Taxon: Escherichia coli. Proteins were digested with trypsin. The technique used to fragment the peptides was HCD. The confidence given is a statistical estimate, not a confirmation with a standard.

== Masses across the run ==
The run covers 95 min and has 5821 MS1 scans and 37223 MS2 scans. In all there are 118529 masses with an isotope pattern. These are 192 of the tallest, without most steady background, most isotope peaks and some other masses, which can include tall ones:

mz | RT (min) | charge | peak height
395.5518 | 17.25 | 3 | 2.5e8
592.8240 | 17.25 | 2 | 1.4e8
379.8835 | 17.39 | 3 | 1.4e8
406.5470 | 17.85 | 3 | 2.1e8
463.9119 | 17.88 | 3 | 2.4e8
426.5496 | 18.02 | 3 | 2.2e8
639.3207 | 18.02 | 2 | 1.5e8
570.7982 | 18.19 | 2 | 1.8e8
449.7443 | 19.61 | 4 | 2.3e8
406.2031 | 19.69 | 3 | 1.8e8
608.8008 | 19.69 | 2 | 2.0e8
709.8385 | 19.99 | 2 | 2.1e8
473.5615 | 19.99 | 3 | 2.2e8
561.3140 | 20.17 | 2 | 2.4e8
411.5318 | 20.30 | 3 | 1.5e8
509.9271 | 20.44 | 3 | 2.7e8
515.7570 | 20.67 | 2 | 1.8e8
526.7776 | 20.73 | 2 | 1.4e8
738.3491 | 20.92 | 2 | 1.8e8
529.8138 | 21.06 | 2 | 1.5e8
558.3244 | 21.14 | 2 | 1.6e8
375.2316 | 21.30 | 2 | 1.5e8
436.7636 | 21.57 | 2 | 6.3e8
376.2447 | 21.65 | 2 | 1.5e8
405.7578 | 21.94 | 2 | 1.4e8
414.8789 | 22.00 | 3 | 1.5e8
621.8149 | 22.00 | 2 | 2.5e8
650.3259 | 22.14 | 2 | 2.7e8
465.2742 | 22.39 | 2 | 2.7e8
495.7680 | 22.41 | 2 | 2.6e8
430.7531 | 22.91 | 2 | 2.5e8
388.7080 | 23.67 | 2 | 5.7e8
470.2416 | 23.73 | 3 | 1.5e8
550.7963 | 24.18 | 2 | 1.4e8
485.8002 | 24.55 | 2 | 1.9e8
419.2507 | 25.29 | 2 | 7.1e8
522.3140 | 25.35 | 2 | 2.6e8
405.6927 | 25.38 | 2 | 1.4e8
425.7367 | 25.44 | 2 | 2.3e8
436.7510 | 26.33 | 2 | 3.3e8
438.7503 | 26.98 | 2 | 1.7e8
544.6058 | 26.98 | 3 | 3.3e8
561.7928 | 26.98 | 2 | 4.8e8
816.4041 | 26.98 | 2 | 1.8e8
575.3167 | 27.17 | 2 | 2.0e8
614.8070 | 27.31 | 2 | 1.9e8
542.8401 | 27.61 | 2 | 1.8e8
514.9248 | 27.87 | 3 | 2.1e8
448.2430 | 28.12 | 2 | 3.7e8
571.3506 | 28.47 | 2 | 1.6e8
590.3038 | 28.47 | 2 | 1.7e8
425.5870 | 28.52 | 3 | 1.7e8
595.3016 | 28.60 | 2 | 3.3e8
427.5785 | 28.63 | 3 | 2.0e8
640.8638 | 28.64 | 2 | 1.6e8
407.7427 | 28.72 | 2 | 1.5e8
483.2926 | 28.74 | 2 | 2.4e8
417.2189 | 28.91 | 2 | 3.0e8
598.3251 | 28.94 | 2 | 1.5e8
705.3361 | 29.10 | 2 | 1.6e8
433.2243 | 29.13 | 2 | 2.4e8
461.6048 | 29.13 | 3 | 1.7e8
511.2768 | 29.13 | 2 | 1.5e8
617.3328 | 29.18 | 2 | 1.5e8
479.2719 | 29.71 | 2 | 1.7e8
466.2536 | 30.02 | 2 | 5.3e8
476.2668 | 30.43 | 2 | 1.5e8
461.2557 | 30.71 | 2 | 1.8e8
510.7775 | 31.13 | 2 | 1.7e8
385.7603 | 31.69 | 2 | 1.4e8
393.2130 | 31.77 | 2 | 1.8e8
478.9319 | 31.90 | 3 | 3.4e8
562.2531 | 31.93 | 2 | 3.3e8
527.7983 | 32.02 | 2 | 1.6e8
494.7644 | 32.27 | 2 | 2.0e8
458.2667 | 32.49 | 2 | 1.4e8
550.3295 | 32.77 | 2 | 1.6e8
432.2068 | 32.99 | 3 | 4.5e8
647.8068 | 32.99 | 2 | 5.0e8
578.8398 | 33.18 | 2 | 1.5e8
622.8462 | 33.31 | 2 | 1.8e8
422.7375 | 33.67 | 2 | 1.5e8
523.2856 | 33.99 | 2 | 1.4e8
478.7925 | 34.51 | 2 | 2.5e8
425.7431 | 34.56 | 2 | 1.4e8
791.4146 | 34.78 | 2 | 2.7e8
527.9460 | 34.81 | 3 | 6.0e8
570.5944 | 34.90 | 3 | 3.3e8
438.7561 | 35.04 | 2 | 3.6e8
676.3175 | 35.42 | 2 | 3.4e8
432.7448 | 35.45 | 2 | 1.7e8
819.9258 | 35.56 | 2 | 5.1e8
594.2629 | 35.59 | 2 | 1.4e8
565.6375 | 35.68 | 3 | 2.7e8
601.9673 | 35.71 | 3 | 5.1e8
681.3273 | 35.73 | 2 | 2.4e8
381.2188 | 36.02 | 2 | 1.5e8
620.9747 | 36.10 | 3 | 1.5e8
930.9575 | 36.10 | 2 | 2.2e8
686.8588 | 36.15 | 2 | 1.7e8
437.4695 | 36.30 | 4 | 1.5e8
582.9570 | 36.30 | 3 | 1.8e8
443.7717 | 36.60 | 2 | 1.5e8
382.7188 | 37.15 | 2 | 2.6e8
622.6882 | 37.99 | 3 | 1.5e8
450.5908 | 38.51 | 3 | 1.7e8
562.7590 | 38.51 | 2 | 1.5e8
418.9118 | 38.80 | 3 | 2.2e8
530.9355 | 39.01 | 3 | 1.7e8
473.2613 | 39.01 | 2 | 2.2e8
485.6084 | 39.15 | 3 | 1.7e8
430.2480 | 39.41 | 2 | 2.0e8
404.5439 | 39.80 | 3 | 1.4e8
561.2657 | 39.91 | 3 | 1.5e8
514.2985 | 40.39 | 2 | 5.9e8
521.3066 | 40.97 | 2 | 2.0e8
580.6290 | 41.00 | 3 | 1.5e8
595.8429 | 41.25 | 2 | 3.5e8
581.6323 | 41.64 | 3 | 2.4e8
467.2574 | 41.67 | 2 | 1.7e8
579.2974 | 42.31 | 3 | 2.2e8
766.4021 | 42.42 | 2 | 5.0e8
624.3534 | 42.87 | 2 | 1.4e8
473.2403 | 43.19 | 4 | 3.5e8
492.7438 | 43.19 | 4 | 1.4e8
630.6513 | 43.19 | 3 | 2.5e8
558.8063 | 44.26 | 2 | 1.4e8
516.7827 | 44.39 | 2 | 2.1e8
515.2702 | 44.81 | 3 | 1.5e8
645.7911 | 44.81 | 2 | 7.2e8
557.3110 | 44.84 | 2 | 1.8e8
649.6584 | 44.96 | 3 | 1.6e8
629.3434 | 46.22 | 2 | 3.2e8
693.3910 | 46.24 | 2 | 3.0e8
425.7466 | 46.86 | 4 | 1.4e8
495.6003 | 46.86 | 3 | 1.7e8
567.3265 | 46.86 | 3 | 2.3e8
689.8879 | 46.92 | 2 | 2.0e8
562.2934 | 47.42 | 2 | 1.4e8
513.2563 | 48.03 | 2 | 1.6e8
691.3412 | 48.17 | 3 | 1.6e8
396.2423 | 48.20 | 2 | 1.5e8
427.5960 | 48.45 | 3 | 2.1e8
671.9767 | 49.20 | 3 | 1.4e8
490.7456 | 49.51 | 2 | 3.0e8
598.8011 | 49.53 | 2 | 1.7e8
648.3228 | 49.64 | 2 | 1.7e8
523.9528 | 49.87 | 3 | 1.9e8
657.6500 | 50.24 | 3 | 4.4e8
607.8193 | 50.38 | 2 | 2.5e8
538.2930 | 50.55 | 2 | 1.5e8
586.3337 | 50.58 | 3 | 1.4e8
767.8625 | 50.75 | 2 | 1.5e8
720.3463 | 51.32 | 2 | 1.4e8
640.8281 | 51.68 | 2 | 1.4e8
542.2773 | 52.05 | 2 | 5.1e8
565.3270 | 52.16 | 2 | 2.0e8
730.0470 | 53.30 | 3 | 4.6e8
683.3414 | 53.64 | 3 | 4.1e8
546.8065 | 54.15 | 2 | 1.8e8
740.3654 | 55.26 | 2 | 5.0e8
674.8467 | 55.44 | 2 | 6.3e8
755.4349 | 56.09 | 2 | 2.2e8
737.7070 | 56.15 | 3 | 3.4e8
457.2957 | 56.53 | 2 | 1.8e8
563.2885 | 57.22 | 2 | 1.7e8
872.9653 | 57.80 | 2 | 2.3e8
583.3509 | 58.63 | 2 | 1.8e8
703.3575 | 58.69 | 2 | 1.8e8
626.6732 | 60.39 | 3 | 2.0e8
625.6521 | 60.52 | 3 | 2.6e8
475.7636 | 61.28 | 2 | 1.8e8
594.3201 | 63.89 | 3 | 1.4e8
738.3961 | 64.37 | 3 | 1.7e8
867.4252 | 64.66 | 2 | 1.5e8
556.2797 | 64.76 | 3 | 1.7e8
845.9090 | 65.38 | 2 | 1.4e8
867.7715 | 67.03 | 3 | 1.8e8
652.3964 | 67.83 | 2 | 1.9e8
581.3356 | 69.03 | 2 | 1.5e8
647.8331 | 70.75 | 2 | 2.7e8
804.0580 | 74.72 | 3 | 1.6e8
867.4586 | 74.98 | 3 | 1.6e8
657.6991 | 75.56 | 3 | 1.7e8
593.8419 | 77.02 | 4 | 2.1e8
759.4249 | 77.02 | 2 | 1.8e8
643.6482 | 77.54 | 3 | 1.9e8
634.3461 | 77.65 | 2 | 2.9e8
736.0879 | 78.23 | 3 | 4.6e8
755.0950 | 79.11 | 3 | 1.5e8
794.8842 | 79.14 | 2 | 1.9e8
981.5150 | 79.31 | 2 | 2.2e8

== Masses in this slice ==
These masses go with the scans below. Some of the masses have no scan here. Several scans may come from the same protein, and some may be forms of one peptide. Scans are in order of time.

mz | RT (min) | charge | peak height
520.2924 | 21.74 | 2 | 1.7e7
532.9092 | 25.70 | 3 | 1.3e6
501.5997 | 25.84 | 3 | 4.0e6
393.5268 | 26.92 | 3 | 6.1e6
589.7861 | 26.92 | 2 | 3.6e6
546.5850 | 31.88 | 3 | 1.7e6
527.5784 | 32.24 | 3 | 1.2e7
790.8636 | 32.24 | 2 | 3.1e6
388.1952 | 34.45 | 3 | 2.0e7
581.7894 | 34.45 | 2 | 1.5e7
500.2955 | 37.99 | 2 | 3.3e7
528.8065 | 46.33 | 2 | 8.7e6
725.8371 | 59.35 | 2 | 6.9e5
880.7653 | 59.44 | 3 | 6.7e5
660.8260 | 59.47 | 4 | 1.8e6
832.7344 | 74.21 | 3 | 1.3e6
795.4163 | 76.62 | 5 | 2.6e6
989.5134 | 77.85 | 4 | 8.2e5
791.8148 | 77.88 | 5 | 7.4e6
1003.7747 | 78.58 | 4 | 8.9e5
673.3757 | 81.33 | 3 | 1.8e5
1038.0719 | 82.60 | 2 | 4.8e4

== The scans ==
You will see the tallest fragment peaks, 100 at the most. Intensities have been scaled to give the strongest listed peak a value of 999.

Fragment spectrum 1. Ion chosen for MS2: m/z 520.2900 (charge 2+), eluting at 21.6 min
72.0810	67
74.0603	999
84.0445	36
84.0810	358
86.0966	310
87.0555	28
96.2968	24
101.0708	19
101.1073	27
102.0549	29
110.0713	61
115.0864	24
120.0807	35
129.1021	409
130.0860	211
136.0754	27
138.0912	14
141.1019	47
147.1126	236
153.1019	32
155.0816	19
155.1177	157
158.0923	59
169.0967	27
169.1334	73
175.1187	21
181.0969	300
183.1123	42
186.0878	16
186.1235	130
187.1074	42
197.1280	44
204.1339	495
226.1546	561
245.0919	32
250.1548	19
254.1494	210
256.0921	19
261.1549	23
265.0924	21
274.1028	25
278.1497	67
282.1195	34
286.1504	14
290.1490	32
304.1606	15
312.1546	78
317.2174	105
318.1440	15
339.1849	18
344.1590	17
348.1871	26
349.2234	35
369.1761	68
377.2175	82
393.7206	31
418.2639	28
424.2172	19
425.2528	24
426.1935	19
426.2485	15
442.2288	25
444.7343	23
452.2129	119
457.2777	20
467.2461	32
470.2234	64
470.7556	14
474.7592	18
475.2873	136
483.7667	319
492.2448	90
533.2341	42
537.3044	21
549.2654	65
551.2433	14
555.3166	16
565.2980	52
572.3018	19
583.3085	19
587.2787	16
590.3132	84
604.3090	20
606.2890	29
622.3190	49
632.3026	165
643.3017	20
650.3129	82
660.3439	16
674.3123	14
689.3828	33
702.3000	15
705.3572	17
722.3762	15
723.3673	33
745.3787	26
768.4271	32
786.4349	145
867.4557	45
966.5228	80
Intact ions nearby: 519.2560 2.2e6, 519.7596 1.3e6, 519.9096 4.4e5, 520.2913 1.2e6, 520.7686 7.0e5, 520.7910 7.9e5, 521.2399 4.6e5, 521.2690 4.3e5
Sequence: TFSKSATLGK
Confidence: 85%
Next best: something unlisted [15%]
What each peak is:
147.1126,y1 +K
204.1339,y2 +G
317.2174,y3 +L
418.2639,y4 +T
622.3190,b6
723.3673,b7 +T
129.1021,y1-H2O
130.0860,y1-NH3
186.1235,y2-H2O
187.1074,y2-NH3
318.1440,b3-H2O
604.3090,b6-H2O
705.3572,b7-H2O
74.0603,a1
84.0810,imm. K-NH3
86.0966,imm. L/I
101.1073,imm. K
120.0807,imm. F

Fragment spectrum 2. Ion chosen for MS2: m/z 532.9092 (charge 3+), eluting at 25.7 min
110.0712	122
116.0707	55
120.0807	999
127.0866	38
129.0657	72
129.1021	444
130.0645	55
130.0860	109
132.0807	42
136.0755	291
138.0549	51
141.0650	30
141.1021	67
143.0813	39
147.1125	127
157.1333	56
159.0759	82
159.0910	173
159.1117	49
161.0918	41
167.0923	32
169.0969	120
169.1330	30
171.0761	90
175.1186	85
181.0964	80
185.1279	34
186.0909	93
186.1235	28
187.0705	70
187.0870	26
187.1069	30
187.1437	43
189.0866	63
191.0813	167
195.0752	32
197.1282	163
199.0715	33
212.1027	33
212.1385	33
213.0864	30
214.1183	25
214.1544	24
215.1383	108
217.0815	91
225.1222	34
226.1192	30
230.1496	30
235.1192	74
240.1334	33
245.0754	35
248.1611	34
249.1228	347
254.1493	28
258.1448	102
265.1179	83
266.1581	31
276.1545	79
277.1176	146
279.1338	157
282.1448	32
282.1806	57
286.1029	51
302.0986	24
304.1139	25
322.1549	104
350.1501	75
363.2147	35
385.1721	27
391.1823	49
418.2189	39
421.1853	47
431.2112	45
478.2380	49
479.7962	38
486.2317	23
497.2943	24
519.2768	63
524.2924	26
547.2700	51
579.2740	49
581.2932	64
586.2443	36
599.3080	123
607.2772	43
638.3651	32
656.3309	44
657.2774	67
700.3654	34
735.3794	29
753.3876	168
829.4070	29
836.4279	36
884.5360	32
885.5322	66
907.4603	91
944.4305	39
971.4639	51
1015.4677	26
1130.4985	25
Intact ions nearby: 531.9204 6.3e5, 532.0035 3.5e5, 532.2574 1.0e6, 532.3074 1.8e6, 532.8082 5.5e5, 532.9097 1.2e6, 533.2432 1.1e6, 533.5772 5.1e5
Sequence: FEYWAM(+15.99)PHKDEK
Confidence: 99%
What each peak is:
147.1125,y1 +K
276.1545,y2 +E
391.1823,y3 +D
519.2768,y4 +K
656.3309,y5 +H
753.3876,y6 +P
971.4639,y8 +AM(+15.99)
486.2317,y8++
579.2740,y9++ +W
277.1176,b2 +FE
129.1021,y1-H2O
130.0860,y1-NH3
258.1448,y2-H2O
187.0870,y3-H2O++
735.3794,y6-H2O
836.4279,y7-CH4SO
907.4603,y8-CH4SO
547.2700,y9-CH4SO++
249.1228,a2
363.2147,int(PHK)
421.1853,int(YWA)
478.2380,int(PHKD)
110.0712,imm. H
120.0807,imm. F
136.0755,imm. Y
159.0910,imm. W

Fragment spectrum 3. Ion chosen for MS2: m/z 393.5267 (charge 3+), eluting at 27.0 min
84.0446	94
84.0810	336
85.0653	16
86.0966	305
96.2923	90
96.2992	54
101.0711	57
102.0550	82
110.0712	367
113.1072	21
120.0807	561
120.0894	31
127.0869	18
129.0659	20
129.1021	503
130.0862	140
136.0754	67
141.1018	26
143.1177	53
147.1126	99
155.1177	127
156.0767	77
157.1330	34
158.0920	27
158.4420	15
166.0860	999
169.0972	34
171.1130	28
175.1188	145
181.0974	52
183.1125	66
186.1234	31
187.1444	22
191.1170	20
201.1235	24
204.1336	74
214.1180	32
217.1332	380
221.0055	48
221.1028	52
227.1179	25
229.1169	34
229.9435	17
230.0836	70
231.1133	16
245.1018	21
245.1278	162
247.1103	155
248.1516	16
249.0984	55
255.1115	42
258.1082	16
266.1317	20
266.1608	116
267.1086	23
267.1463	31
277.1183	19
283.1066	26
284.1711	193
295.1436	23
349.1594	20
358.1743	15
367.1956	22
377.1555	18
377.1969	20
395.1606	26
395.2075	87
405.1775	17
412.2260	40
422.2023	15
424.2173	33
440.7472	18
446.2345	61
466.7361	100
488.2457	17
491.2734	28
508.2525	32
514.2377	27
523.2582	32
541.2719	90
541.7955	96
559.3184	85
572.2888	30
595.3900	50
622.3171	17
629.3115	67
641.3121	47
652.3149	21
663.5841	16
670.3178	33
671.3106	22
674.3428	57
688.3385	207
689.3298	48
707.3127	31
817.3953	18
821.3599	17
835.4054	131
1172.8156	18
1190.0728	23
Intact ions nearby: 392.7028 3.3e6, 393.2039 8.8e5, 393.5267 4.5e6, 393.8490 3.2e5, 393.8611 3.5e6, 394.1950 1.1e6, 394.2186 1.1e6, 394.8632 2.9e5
Sequence: VM(+15.99)PFFEQHK
Confidence: 99%
What each peak is:
147.1126,y1 +K
284.1711,y2 +H
412.2260,y3 +Q
541.2719,y4 +E
688.3385,y5 +F
835.4054,y6 +F
466.7361,y7++ +P
247.1103,b2 +VM(+15.99)
129.1021,y1-H2O
130.0862,y1-NH3
266.1608,y2-H2O
267.1463,y2-NH3
395.2075,y3-NH3
523.2582,y4-H2O
671.3106,y5-NH3
817.3953,y6-H2O
183.1125,b2-CH4SO
405.1775,int(FEQ)
84.0446,imm. E-H2O
84.0810,imm. K-NH3
101.0711,imm. Q
102.0550,imm. E
110.0712,imm. H
120.0807,imm. F

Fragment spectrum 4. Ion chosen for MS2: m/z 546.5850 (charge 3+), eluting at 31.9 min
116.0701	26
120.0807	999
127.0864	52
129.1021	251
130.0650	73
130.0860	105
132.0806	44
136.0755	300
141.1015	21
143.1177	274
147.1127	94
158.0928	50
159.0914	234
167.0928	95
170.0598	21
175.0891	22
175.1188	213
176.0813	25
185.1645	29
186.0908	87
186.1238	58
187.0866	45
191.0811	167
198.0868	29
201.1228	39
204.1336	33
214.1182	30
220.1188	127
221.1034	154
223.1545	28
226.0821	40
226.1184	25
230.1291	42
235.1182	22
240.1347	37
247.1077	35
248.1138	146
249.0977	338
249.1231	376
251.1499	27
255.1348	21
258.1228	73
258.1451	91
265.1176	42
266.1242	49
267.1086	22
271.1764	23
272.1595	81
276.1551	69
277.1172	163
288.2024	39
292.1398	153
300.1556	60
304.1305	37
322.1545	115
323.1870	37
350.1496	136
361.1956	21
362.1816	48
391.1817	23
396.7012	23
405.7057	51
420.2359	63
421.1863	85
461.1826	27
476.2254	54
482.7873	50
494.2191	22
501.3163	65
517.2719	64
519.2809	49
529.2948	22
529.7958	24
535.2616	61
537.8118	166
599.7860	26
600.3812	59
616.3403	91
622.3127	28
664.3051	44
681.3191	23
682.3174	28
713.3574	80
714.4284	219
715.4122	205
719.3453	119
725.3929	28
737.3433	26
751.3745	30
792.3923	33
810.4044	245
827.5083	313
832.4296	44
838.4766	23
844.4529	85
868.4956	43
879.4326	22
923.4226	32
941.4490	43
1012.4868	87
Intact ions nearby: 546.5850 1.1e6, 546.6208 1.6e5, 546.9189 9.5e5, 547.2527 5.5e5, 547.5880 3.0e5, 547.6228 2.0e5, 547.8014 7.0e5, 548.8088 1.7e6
Compared with scan 2, this peptide measures about 41.03 Da heavier. Recurring here: scan 2's b2, y1, y2, y3 and y4. Shifted by that mass, divided by the ion's charge: that scan's y8 to 1012.4868, y9++ to 599.7860.
Sequence: FEYWAMPH(+57.02)KDEK
Confidence: 75%
Next best: something unlisted [25%]
What each peak is:
147.1127,y1 +K
276.1551,y2 +E
391.1817,y3 +D
519.2809,y4 +K
713.3574,y5 +H(+57.02)
810.4044,y6 +P
405.7057,y6++
941.4490,y7 +M
1012.4868,y8 +A
599.7860,y9++ +W
681.3191,y10++ +Y
277.1172,b2 +FE
129.1021,y1-H2O
130.0860,y1-NH3
258.1451,y2-H2O
187.0866,y3-H2O++
792.3923,y6-H2O
396.7012,y6-H2O++
249.1231,a2
420.2359,int(PH(+57.02)K)
421.1863,int(YWA)
494.2191,int(AMPH(+57.02))
535.2616,int(PH(+57.02)KD)
664.3051,int(PH(+57.02)KDE)
120.0807,imm. F
136.0755,imm. Y
159.0914,imm. W

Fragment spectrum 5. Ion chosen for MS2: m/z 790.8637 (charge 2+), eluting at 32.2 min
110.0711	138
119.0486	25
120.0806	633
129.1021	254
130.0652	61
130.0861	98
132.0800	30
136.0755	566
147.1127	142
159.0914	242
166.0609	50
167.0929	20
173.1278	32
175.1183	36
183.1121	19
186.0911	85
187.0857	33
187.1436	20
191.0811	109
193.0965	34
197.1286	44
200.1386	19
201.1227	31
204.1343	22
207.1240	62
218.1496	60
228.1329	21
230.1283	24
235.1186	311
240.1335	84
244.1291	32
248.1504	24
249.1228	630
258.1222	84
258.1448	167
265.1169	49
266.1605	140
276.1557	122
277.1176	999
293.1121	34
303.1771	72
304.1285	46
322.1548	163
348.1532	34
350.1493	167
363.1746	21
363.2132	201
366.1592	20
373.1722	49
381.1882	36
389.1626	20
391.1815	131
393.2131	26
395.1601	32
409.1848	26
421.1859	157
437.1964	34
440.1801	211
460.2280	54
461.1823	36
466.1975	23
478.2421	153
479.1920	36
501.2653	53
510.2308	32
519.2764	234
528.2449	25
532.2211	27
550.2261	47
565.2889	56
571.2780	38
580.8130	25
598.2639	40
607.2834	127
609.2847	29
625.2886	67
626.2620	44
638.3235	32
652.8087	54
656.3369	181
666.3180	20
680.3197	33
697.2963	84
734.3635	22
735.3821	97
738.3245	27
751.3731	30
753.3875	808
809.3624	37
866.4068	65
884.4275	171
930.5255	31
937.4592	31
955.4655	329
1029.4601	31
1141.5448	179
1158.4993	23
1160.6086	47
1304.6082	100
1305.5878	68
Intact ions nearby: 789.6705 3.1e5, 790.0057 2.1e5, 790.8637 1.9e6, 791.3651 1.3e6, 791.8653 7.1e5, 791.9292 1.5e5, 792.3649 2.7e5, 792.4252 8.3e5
Against scan 2, this peptide measures about 15.99 Da lighter. Recurring here: scan 2's b2, y1, y2, y3, y4, y5 and y6. Moved by the same mass, divided by the ion's charge: that scan's y8 to 955.4655, y8++ to 478.2421, y9++ to 571.2780.
Sequence: FEYWAMPHKDEK
Confidence: 99%
What each peak is:
147.1127,y1 +K
276.1557,y2 +E
391.1815,y3 +D
519.2764,y4 +K
656.3369,y5 +H
753.3875,y6 +P
884.4275,y7 +M
955.4655,y8 +A
478.2421,y8++
1141.5448,y9 +W
571.2780,y9++
1304.6082,y10 +Y
652.8087,y10++
277.1176,b2 +FE
440.1801,b3 +Y
626.2620,b4 +W
697.2963,b5 +A
129.1021,y1-H2O
130.0861,y1-NH3
258.1448,y2-H2O
373.1722,y3-H2O
501.2653,y4-H2O
638.3235,y5-H2O
735.3821,y6-H2O
937.4592,y8-H2O
249.1228,a2
598.2639,a4
207.1240,int(PH-CO)
230.1283,int(WA-CO)
235.1186,int(PH)
244.1291,int(KD)
258.1222,int(WA)
265.1169,int(EY-CO)
266.1605,int(HK)
293.1121,int(EY)
322.1548,int(YW-CO)
350.1493,int(YW)
363.2132,int(PHK)
366.1592,int(MPH)
381.1882,int(HKD)
389.1626,int(WAM)
421.1859,int(YWA)
437.1964,int(AMPH)
461.1823,int(EYW-H2O)
479.1920,int(EYW)
510.2308,int(HKDE)
550.2261,int(EYWA)
607.2834,int(PHKDE)
110.0711,imm. H
120.0806,imm. F
136.0755,imm. Y
159.0914,imm. W

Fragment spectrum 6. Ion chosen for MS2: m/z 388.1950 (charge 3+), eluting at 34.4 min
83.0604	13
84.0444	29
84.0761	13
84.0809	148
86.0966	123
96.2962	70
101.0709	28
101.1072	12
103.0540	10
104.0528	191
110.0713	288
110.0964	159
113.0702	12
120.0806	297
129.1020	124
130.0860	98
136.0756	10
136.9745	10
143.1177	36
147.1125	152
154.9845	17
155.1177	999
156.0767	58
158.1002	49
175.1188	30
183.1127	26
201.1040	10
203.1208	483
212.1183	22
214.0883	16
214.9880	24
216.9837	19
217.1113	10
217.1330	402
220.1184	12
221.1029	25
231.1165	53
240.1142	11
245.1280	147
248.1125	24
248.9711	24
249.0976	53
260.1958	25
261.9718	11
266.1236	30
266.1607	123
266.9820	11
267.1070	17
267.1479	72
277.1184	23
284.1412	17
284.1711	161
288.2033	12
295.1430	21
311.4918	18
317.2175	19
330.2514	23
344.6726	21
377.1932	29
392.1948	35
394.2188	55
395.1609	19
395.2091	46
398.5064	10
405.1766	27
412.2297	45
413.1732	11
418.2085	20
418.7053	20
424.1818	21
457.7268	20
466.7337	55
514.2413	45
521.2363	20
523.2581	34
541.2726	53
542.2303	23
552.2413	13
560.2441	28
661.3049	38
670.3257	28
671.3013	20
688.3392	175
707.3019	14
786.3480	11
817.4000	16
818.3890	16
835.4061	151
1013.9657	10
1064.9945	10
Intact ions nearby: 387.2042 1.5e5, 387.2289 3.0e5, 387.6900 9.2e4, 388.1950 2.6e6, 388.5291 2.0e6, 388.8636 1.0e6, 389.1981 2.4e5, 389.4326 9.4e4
Relative to scan 3, this peptide measures about 16.00 Da lighter. Shared peaks include that scan's y1, y2, y3, y4, y5, y6 and y7++. Shifted by that mass: that scan's b2 to 231.1165.
Sequence: VMPFFEQHK
Confidence: 99%
What each peak is:
147.1125,y1 +K
284.1711,y2 +H
412.2297,y3 +Q
541.2726,y4 +E
688.3392,y5 +F
344.6726,y5++
835.4061,y6 +F
418.2085,y6++
466.7337,y7++ +P
311.4918,y7+++
231.1165,b2 +VM
129.1020,y1-H2O
130.0860,y1-NH3
266.1607,y2-H2O
267.1479,y2-NH3
394.2188,y3-H2O
523.2581,y4-H2O
670.3257,y5-H2O
817.4000,y6-H2O
818.3890,y6-NH3
457.7268,y7-H2O++
203.1208,a2
217.1330,int(PF-CO)
245.1280,int(PF)
266.1236,int(QH)
277.1184,int(FE)
295.1430,int(FF)
392.1948,int(PFF)
405.1766,int(FEQ)
521.2363,int(PFFE)
542.2303,int(FEQH)
552.2413,int(FFEQ)
84.0444,imm. E-H2O
84.0809,imm. K-NH3
101.0709,imm. Q
101.1072,imm. K
104.0528,imm. M
110.0713,imm. H
120.0806,imm. F

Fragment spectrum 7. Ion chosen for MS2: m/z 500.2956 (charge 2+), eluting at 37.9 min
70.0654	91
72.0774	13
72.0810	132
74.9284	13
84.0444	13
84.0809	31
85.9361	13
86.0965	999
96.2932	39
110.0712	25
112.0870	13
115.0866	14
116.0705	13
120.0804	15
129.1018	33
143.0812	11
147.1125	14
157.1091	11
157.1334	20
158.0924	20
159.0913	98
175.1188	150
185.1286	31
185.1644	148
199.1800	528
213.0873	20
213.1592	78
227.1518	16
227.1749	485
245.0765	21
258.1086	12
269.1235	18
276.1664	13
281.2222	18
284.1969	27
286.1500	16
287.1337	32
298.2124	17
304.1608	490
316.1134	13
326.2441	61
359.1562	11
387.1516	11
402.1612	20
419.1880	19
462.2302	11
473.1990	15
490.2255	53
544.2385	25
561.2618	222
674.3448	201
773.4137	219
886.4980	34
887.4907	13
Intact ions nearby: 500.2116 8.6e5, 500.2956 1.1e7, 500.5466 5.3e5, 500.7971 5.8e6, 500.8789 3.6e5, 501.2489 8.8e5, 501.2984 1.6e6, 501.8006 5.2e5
Sequence: ILVIAADER
Confidence: 99%
What each peak is:
175.1188,y1 +R
304.1608,y2 +E
419.1880,y3 +D
490.2255,y4 +A
561.2618,y5 +A
674.3448,y6 +I
773.4137,y7 +V
886.4980,y8 +L
227.1749,b2 +IL
326.2441,b3 +V
157.1091,y1-H2O
158.0924,y1-NH3
286.1500,y2-H2O
287.1337,y2-NH3
402.1612,y3-NH3
473.1990,y4-NH3
544.2385,y5-NH3
199.1800,a2
115.0866,int(AA-CO)
143.0812,int(AA)
157.1334,int(IA-CO)
185.1286,int(IA)
185.1644,int(LV-CO)
213.1592,int(LV)
245.0765,int(DE)
258.1086,int(AAD)
284.1969,int(VIA)
316.1134,int(ADE)
387.1516,int(AADE)
72.0810,imm. V
84.0444,imm. E-H2O
86.0965,imm. L/I
112.0870,imm. R-NH3

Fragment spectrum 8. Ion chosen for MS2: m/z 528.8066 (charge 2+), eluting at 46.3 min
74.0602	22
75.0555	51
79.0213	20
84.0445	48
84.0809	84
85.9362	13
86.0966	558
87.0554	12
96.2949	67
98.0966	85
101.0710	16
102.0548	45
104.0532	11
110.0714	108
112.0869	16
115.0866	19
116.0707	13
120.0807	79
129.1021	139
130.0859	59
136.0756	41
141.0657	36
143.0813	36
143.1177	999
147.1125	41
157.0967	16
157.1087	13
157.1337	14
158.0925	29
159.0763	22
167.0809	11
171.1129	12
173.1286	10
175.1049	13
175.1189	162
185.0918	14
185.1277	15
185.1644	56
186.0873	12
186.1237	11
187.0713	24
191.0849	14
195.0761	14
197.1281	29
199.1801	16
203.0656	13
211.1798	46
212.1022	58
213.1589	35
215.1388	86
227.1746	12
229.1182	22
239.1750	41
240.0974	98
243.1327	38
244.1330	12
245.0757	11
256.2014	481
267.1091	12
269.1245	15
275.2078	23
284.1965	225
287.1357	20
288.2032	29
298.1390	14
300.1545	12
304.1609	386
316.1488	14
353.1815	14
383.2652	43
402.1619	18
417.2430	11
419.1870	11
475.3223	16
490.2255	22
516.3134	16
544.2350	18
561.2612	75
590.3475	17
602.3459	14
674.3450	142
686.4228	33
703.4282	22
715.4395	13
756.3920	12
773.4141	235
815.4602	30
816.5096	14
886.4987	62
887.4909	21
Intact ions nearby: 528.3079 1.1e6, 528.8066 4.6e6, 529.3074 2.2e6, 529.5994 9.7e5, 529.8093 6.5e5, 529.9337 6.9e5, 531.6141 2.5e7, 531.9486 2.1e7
Against scan 7, the neutral mass is about 57.02 Da heavier. Recurring here: that scan's y1, y2, y3, y4, y5, y6, y7 and y8. Shifted by that mass: scan 7's b2 to 284.1965, b3 to 383.2652.
Sequence: (+57.02)-ILVIAADER
Confidence: 90%
What each peak is:
175.1189,y1 +R
304.1609,y2 +E
419.1870,y3 +D
490.2255,y4 +A
561.2612,y5 +A
674.3450,y6 +I
773.4141,y7 +V
886.4987,y8 +L
171.1129,b1 +(+57.02)-I
284.1965,b2 +L
383.2652,b3 +V
157.1087,y1-H2O
158.0925,y1-NH3
287.1357,y2-NH3
402.1619,y3-NH3
544.2350,y5-NH3
756.3920,y7-NH3
143.1177,a1
256.2014,a2
115.0866,int(AA-CO)
143.0813,int(AA)
157.1337,int(IA-CO)
159.0763,int(AD-CO)
185.1277,int(IA)
185.1644,int(LV-CO)
187.0713,int(AD)
213.1589,int(LV)
245.0757,int(DE)
84.0445,imm. E-H2O
86.0966,imm. L/I
102.0548,imm. E
112.0869,imm. R-NH3

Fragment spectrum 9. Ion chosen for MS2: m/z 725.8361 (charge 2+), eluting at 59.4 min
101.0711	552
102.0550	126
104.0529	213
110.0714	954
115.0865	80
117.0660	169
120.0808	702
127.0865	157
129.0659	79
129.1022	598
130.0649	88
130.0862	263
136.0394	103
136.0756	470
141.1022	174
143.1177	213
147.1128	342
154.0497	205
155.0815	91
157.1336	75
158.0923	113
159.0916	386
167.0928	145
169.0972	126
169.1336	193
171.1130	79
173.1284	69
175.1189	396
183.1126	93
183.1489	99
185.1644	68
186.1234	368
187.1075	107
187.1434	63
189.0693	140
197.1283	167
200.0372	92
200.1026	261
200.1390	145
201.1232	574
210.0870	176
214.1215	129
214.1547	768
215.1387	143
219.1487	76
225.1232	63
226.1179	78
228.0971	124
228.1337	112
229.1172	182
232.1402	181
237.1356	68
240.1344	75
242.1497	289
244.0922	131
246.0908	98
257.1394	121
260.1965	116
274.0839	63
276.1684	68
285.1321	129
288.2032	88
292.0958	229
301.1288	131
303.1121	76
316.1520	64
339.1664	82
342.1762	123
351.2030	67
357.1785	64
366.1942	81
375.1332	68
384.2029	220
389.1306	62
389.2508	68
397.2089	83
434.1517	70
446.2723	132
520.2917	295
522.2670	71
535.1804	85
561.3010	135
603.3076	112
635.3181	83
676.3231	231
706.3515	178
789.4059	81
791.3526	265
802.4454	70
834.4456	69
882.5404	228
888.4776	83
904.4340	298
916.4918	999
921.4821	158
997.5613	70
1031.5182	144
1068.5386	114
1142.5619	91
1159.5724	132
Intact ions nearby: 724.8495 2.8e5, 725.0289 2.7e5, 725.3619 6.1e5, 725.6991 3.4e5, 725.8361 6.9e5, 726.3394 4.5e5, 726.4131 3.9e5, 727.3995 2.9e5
Sequence: MGMNIIN(+0.98)DDITGR
Confidence: 90%
What each peak is:
175.1189,y1 +R
232.1402,y2 +G
446.2723,y4 +IT
561.3010,y5 +D
676.3231,y6 +D
791.3526,y7 +N(+0.98)
904.4340,y8 +I
189.0693,b2 +MG
434.1517,b4 +MN
158.0923,y1-NH3
104.0529,imm. M

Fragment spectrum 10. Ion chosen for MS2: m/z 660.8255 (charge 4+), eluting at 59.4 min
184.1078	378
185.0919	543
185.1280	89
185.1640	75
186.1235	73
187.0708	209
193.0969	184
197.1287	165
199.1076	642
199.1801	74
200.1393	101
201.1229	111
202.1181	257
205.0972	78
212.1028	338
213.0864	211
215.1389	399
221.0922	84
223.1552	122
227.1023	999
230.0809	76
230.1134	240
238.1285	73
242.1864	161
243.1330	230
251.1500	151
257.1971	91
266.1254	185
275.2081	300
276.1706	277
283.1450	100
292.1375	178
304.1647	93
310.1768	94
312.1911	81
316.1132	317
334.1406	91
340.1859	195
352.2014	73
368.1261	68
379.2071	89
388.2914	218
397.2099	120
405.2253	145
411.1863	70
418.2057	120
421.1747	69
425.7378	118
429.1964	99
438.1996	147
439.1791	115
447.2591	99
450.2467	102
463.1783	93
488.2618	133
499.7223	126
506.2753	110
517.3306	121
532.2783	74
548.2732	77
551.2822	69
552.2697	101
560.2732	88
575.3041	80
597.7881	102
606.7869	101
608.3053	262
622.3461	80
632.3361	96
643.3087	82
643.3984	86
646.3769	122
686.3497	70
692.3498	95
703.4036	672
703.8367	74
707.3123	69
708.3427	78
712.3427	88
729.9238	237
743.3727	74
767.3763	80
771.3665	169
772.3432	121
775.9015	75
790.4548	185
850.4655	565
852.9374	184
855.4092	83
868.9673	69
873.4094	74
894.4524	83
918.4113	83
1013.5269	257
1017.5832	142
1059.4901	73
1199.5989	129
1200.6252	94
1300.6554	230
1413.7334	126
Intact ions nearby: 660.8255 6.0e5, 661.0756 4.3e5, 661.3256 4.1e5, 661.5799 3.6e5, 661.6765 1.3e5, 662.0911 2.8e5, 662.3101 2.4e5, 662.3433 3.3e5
Sequence: QTPEIGYM(+15.99)PGHLTWYFGEELKK
Confidence: 99%
What each peak is:
275.2081,y2 +KK
388.2914,y3 +L
517.3306,y4 +E
646.3769,y5 +E
703.4036,y6 +G
352.2014,y6++
850.4655,y7 +F
425.7378,y7++
1013.5269,y8 +Y
1199.5989,y9 +W
1300.6554,y10 +T
1413.7334,y11 +L
775.9015,y12++ +H
852.9374,y14++ +PG
230.1134,b2 +QT
257.1971,y2-H2O
212.1028,b2-H2O
213.0864,b2-NH3
438.1996,b4-H2O
439.1791,b4-NH3
551.2822,b5-H2O
552.2697,b5-NH3
608.3053,b6-H2O
771.3665,b7-H2O
772.3432,b7-NH3
918.4113,b8-H2O
712.3427,b13-H2O++
202.1181,a2
292.1375,int(PGH)
316.1132,int(GEE)
334.1406,int(FGE)
340.1859,int(PEI)
368.1261,int(GYM(+15.99))
397.2099,int(PEIG)
405.2253,int(PGHL)
429.1964,int(GEEL)
463.1783,int(FGEE)
506.2753,int(PGHLT)
560.2732,int(PEIGY)
692.3498,int(PGHLTW)

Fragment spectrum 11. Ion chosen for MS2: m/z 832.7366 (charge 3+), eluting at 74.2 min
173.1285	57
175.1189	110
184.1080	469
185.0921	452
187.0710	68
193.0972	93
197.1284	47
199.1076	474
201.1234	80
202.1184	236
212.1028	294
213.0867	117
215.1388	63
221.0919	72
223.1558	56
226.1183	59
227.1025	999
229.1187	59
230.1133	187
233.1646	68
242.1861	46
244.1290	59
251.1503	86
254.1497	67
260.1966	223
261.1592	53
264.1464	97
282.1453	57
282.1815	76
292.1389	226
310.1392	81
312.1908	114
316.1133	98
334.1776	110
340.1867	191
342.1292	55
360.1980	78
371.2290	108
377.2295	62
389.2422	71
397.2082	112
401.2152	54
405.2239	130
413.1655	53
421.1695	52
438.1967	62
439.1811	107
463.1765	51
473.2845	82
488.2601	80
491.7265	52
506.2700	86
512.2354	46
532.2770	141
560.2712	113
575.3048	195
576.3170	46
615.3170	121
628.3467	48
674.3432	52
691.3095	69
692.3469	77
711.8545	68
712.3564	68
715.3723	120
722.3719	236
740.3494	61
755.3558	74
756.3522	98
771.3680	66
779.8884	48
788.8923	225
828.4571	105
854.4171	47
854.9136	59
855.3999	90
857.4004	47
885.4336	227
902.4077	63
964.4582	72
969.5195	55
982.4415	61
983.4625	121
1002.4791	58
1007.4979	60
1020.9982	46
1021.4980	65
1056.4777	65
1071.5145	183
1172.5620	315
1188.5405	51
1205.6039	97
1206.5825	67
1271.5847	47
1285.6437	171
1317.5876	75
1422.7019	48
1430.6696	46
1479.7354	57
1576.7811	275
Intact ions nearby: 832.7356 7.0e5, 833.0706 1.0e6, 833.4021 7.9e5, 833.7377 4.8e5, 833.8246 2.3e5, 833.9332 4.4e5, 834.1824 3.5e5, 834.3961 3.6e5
Sequence: QTPEIGYMPGHLTWYFGEELK
Confidence: 99%
What each peak is:
260.1966,y2 +LK
389.2422,y3 +E
575.3048,y5 +GE
722.3719,y6 +F
885.4336,y7 +Y
1071.5145,y8 +W
1172.5620,y9 +T
1285.6437,y10 +L
1422.7019,y11 +H
711.8545,y11++
1479.7354,y12 +G
1576.7811,y13 +P
788.8923,y13++
854.4171,y14++ +M
964.4582,y16++ +GY
1020.9982,y17++ +I
230.1133,b2 +QT
242.1861,y2-H2O
371.2290,y3-H2O
779.8884,y13-H2O++
212.1028,b2-H2O
213.0867,b2-NH3
310.1392,b3-NH3
438.1967,b4-H2O
439.1811,b4-NH3
771.3680,b7-H2O
902.4077,b8-H2O
1056.4777,b10-H2O
202.1184,a2
292.1389,int(PGH)
316.1133,int(GEE)
334.1776,int(IGY)
340.1867,int(PEI)
397.2082,int(PEIG)
401.2152,int(LTW)
405.2239,int(PGHL)
506.2700,int(PGHLT)
560.2712,int(PEIGY)
691.3095,int(PEIGYM)
692.3469,int(PGHLTW)
712.3564,y11++ M+1
854.9136,y14++ M+1
1021.4980,y17++ M+1

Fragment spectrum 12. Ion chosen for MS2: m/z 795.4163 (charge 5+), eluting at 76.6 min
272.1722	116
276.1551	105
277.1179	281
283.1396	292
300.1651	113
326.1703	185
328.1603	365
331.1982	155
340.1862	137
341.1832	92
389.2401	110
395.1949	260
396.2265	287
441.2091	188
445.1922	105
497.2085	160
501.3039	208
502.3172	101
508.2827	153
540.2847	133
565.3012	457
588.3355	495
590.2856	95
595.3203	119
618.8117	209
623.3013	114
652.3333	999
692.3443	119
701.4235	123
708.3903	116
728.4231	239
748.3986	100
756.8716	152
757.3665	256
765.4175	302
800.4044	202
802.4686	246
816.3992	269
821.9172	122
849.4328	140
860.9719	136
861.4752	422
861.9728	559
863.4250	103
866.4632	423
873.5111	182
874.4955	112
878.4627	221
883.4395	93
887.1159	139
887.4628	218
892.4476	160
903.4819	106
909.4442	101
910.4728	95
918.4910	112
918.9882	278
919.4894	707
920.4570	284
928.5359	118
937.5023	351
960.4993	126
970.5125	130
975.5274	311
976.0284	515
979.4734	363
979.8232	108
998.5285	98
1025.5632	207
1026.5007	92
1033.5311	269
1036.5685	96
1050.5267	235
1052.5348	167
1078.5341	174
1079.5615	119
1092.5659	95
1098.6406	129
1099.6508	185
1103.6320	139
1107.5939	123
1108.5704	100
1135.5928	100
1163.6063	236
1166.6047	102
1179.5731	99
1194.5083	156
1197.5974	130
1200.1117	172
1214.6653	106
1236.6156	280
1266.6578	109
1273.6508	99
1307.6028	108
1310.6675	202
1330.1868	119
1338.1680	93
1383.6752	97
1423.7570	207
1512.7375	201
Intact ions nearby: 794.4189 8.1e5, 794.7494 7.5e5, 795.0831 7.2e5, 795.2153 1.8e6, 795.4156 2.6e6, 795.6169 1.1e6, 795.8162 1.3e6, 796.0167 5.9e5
Sequence: LFSTGNHPIETLLPLYHLHAAGFEFEVATISGLM(+15.99)TK selected as M+2
Confidence: 90%
What each peak is:
395.1949,y3 +M(+15.99)TK
508.2827,y4 +L
565.3012,y5 +G
652.3333,y6 +S
765.4175,y7 +I
866.4632,y8 +T
937.5023,y9 +A
1036.5685,y10 +V
757.3665,b7
1197.5974,b11
1310.6675,b12 +L
1423.7570,b13 +L
1163.6063,b21++
1330.1868,b24++ +GFE
887.1159,b24+++
331.1982,y3-CH4SO
501.3039,y5-CH4SO
588.3355,y6-CH4SO
701.4235,y7-CH4SO
748.3986,y7-NH3
802.4686,y8-CH4SO
849.4328,y8-NH3
919.4894,y9-H2O
1078.5341,b10-H2O
1179.5731,b11-H2O
590.2856,b11-H2O++
340.1862,int(PIE)

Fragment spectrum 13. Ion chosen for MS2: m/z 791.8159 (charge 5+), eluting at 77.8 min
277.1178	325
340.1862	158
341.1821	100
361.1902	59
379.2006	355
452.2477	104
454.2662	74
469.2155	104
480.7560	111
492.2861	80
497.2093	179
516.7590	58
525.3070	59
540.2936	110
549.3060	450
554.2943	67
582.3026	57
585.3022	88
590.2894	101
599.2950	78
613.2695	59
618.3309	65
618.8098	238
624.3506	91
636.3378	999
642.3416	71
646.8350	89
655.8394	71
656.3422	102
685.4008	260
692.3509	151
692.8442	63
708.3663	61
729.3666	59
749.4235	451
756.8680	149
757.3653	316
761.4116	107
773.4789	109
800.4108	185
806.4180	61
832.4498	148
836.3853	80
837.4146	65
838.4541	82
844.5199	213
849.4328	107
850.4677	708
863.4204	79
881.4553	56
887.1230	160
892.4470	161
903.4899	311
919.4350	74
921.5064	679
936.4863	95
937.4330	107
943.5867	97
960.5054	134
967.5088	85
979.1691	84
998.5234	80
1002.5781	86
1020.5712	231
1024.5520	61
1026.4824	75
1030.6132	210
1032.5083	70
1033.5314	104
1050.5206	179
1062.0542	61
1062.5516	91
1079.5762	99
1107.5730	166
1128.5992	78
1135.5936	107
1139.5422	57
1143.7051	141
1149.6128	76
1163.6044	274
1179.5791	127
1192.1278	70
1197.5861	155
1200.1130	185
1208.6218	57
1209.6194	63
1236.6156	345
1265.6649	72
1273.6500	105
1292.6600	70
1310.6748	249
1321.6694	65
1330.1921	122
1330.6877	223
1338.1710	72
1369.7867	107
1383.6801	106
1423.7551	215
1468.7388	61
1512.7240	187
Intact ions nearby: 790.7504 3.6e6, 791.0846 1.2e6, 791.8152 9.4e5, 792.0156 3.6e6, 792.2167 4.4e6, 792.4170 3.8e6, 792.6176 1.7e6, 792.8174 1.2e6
Sequence: LFSTGNHPIETLLPLYHLHAAGFEFEVATISGLMTK
Confidence: 99%
What each peak is:
379.2006,y3 +MTK
492.2861,y4 +L
549.3060,y5 +G
636.3378,y6 +S
749.4235,y7 +I
850.4677,y8 +T
921.5064,y9 +A
1020.5712,y10 +V
1149.6128,y11 +E
757.3653,b7
967.5088,b9 +PI
1197.5861,b11 +ET
599.2950,b11++
1310.6748,b12 +L
655.8394,b12++
1423.7551,b13 +L
1163.6044,b21++
1192.1278,b22++ +G
1265.6649,b23++ +F
1330.1921,b24++ +E
887.1230,b24+++
979.1691,b26+++ +FE
361.1902,y3-H2O
618.3309,y6-H2O
832.4498,y8-H2O
903.4899,y9-H2O
452.2477,y9-H2O++
1002.5781,y10-H2O
806.4180,y15-H2O++
1209.6194,y22-NH3++
1179.5791,b11-H2O
590.2894,b11-H2O++
1292.6600,b12-H2O
646.8350,b12-H2O++
1321.6694,b24-NH3++
729.3666,a7
277.1178,int(FE)
340.1862,int(PIE)
624.3506,int(PLYHL)
761.4116,int(PLYHLH)
656.3422,b12++ M+1
1330.6877,b24++ M+1

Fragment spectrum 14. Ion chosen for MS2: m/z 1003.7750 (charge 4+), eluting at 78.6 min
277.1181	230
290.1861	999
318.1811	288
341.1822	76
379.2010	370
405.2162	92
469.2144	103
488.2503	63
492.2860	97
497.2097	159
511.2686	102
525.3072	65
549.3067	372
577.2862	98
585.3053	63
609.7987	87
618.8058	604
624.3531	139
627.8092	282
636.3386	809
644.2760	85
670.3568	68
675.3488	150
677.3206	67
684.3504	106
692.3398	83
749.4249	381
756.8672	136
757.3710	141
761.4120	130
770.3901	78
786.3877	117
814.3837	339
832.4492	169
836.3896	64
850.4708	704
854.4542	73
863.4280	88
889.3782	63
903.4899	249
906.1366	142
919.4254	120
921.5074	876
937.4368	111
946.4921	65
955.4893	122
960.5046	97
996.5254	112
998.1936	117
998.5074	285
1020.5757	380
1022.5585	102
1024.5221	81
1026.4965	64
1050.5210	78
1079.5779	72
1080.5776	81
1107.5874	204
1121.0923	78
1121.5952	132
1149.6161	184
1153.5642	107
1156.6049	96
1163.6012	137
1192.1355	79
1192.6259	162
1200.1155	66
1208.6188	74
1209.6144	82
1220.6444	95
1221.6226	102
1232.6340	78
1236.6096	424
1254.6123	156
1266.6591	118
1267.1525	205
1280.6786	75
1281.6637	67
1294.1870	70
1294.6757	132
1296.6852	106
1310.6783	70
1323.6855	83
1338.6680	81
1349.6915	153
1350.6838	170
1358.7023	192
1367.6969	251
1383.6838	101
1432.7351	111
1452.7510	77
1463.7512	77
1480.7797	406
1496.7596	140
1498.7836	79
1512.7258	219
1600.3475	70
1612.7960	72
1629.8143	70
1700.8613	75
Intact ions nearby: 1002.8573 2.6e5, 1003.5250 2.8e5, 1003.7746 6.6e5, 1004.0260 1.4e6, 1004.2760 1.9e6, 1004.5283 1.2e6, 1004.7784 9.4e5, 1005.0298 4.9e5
Sequence: no confident match

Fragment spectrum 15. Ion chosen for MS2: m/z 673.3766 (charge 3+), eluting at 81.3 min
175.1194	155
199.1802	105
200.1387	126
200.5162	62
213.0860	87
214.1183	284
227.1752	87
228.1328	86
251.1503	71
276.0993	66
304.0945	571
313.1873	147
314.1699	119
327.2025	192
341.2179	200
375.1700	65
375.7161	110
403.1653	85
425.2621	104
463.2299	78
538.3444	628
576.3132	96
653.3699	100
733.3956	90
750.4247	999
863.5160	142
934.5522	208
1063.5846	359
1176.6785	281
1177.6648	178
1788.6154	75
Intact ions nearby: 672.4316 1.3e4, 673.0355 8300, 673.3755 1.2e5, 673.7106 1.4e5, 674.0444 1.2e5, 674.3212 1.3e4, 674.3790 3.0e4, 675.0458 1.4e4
Sequence: DGMVVNLLLEAIPDLHLR
Confidence: 99%
What each peak is:
175.1194,y1 +R
425.2621,y3 +HL
538.3444,y4 +L
653.3699,y5 +D
750.4247,y6 +P
375.7161,y6++
863.5160,y7 +I
934.5522,y8 +A
1063.5846,y9 +E
1176.6785,y10 +L
304.0945,b3 +DGM
403.1653,b4 +V
733.3956,y6-NH3
276.0993,a3
375.1700,a4
199.1802,int(LL-CO)
200.1387,int(NL-CO)
213.0860,int(PD)
214.1183,int(VN)
227.1752,int(LL)
228.1328,int(NL)
251.1503,int(LH)
313.1873,int(VVN)
314.1699,int(LEA)
327.2025,int(VNL)
341.2179,int(NLL)
463.2299,int(PDLH)
576.3132,int(PDLHL)

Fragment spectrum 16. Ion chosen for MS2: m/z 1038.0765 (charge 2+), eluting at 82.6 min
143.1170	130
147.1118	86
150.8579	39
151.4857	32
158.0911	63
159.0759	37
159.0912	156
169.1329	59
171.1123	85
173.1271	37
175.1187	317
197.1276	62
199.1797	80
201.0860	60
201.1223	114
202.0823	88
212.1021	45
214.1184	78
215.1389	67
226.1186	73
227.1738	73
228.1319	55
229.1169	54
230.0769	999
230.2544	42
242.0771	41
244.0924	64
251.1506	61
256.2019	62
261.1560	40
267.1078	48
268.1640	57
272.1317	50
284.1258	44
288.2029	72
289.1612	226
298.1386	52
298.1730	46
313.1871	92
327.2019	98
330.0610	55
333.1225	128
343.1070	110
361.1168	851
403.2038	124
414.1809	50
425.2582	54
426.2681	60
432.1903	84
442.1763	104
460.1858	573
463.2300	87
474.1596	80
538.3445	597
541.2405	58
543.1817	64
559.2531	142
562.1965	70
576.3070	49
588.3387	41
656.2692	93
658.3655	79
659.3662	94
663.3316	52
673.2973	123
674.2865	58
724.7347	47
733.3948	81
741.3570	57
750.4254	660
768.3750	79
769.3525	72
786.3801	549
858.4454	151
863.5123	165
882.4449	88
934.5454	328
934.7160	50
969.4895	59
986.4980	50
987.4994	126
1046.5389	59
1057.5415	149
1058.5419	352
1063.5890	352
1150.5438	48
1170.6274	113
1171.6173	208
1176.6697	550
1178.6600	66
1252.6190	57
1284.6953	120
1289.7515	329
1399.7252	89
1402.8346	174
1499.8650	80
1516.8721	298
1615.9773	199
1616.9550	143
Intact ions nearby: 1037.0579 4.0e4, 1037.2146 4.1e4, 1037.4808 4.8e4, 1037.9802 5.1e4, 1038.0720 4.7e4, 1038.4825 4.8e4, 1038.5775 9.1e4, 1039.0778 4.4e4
Sequence: (+57.02)-DGMVVNLLLEAIPDLHLR
Confidence: 25%
Next best: D(+57.02)GMVVNLLLEAIPDLHLR [10%]; something unlisted [65%]
Localization is not certain.
What each peak is, taking the likeliest candidate:
175.1187,y1 +R
288.2029,y2 +L
425.2582,y3 +H
538.3445,y4 +L
750.4254,y6 +PD
863.5123,y7 +I
934.5454,y8 +A
1063.5890,y9 +E
1176.6697,y10 +L
1289.7515,y11 +L
1402.8346,y12 +L
1516.8721,y13 +N
230.0769,b2 +(+57.02)-DG
361.1168,b3 +M
460.1858,b4 +V
559.2531,b5 +V
673.2973,b6 +N
786.3801,b7 +L
158.0911,y1-NH3
733.3948,y6-NH3
1499.8650,y13-NH3
343.1070,b3-H2O
442.1763,b4-H2O
541.2405,b5-H2O
656.2692,b6-NH3
768.3750,b7-H2O
769.3525,b7-NH3
882.4449,b8-NH3
202.0823,a2
333.1225,a3
432.1903,a4
199.1797,int(LL-CO)
201.0860,int(EA)
201.1223,int(DL-CO)
214.1184,int(VN)
227.1738,int(LL)
228.1319,int(NL)
229.1169,int(DL)
251.1506,int(LH)
313.1871,int(VVN)
327.2019,int(VNL)
426.2681,int(VVNL)
463.2300,int(PDLH)

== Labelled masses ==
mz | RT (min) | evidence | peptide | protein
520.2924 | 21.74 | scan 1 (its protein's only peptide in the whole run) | TFSKSATLGK | YaiB protein (A0A223HH34) (rests on one peptide)
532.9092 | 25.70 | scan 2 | FEYWAM(+15.99)PHKDEK | hchA
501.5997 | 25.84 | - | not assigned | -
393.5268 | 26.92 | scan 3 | VM(+15.99)PFFEQHK | hchA
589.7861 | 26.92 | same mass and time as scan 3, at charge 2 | VM(+15.99)PFFEQHK | hchA
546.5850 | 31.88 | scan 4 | FEYWAMPH(+57.02)KDEK (uncertain) | hchA, if the peptide is right
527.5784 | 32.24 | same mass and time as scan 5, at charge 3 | FEYWAMPHKDEK | hchA
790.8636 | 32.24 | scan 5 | FEYWAMPHKDEK | hchA
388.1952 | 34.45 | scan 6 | VMPFFEQHK | hchA
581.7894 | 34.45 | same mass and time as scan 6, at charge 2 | VMPFFEQHK | hchA
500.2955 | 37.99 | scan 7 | ILVIAADER | hchA
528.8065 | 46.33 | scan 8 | (+57.02)-ILVIAADER | hchA
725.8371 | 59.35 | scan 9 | MGMNIIN(+0.98)DDITGR | hchA
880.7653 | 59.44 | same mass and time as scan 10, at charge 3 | QTPEIGYM(+15.99)PGHLTWYFGEELKK | hchA
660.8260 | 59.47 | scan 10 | QTPEIGYM(+15.99)PGHLTWYFGEELKK | hchA
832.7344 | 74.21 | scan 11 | QTPEIGYMPGHLTWYFGEELK | hchA
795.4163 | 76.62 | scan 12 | LFSTGNHPIETLLPLYHLHAAGFEFEVATISGLM(+15.99)TK selected as M+2 | hchA
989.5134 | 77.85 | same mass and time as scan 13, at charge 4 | LFSTGNHPIETLLPLYHLHAAGFEFEVATISGLMTK | hchA
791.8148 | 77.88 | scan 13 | LFSTGNHPIETLLPLYHLHAAGFEFEVATISGLMTK | hchA
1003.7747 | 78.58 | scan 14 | not assigned | -
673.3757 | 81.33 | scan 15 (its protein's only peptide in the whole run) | DGMVVNLLLEAIPDLHLR | menC (rests on one peptide)
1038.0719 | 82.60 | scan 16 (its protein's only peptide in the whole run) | (+57.02)-DGMVVNLLLEAIPDLHLR (only a guess) | menC, if the peptide is right (rests on one peptide)

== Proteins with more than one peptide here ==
- Scans 2, 3, 5, 6, 7, 8, 9, 10, 11, 12 and 13: 7 peptides of Protein/nucleic acid deglycase 1 (hchA, P31658). These scans cover residues 51-59, 68-124 and 216-250 of its 283 residues. Scan 4 may belong here too.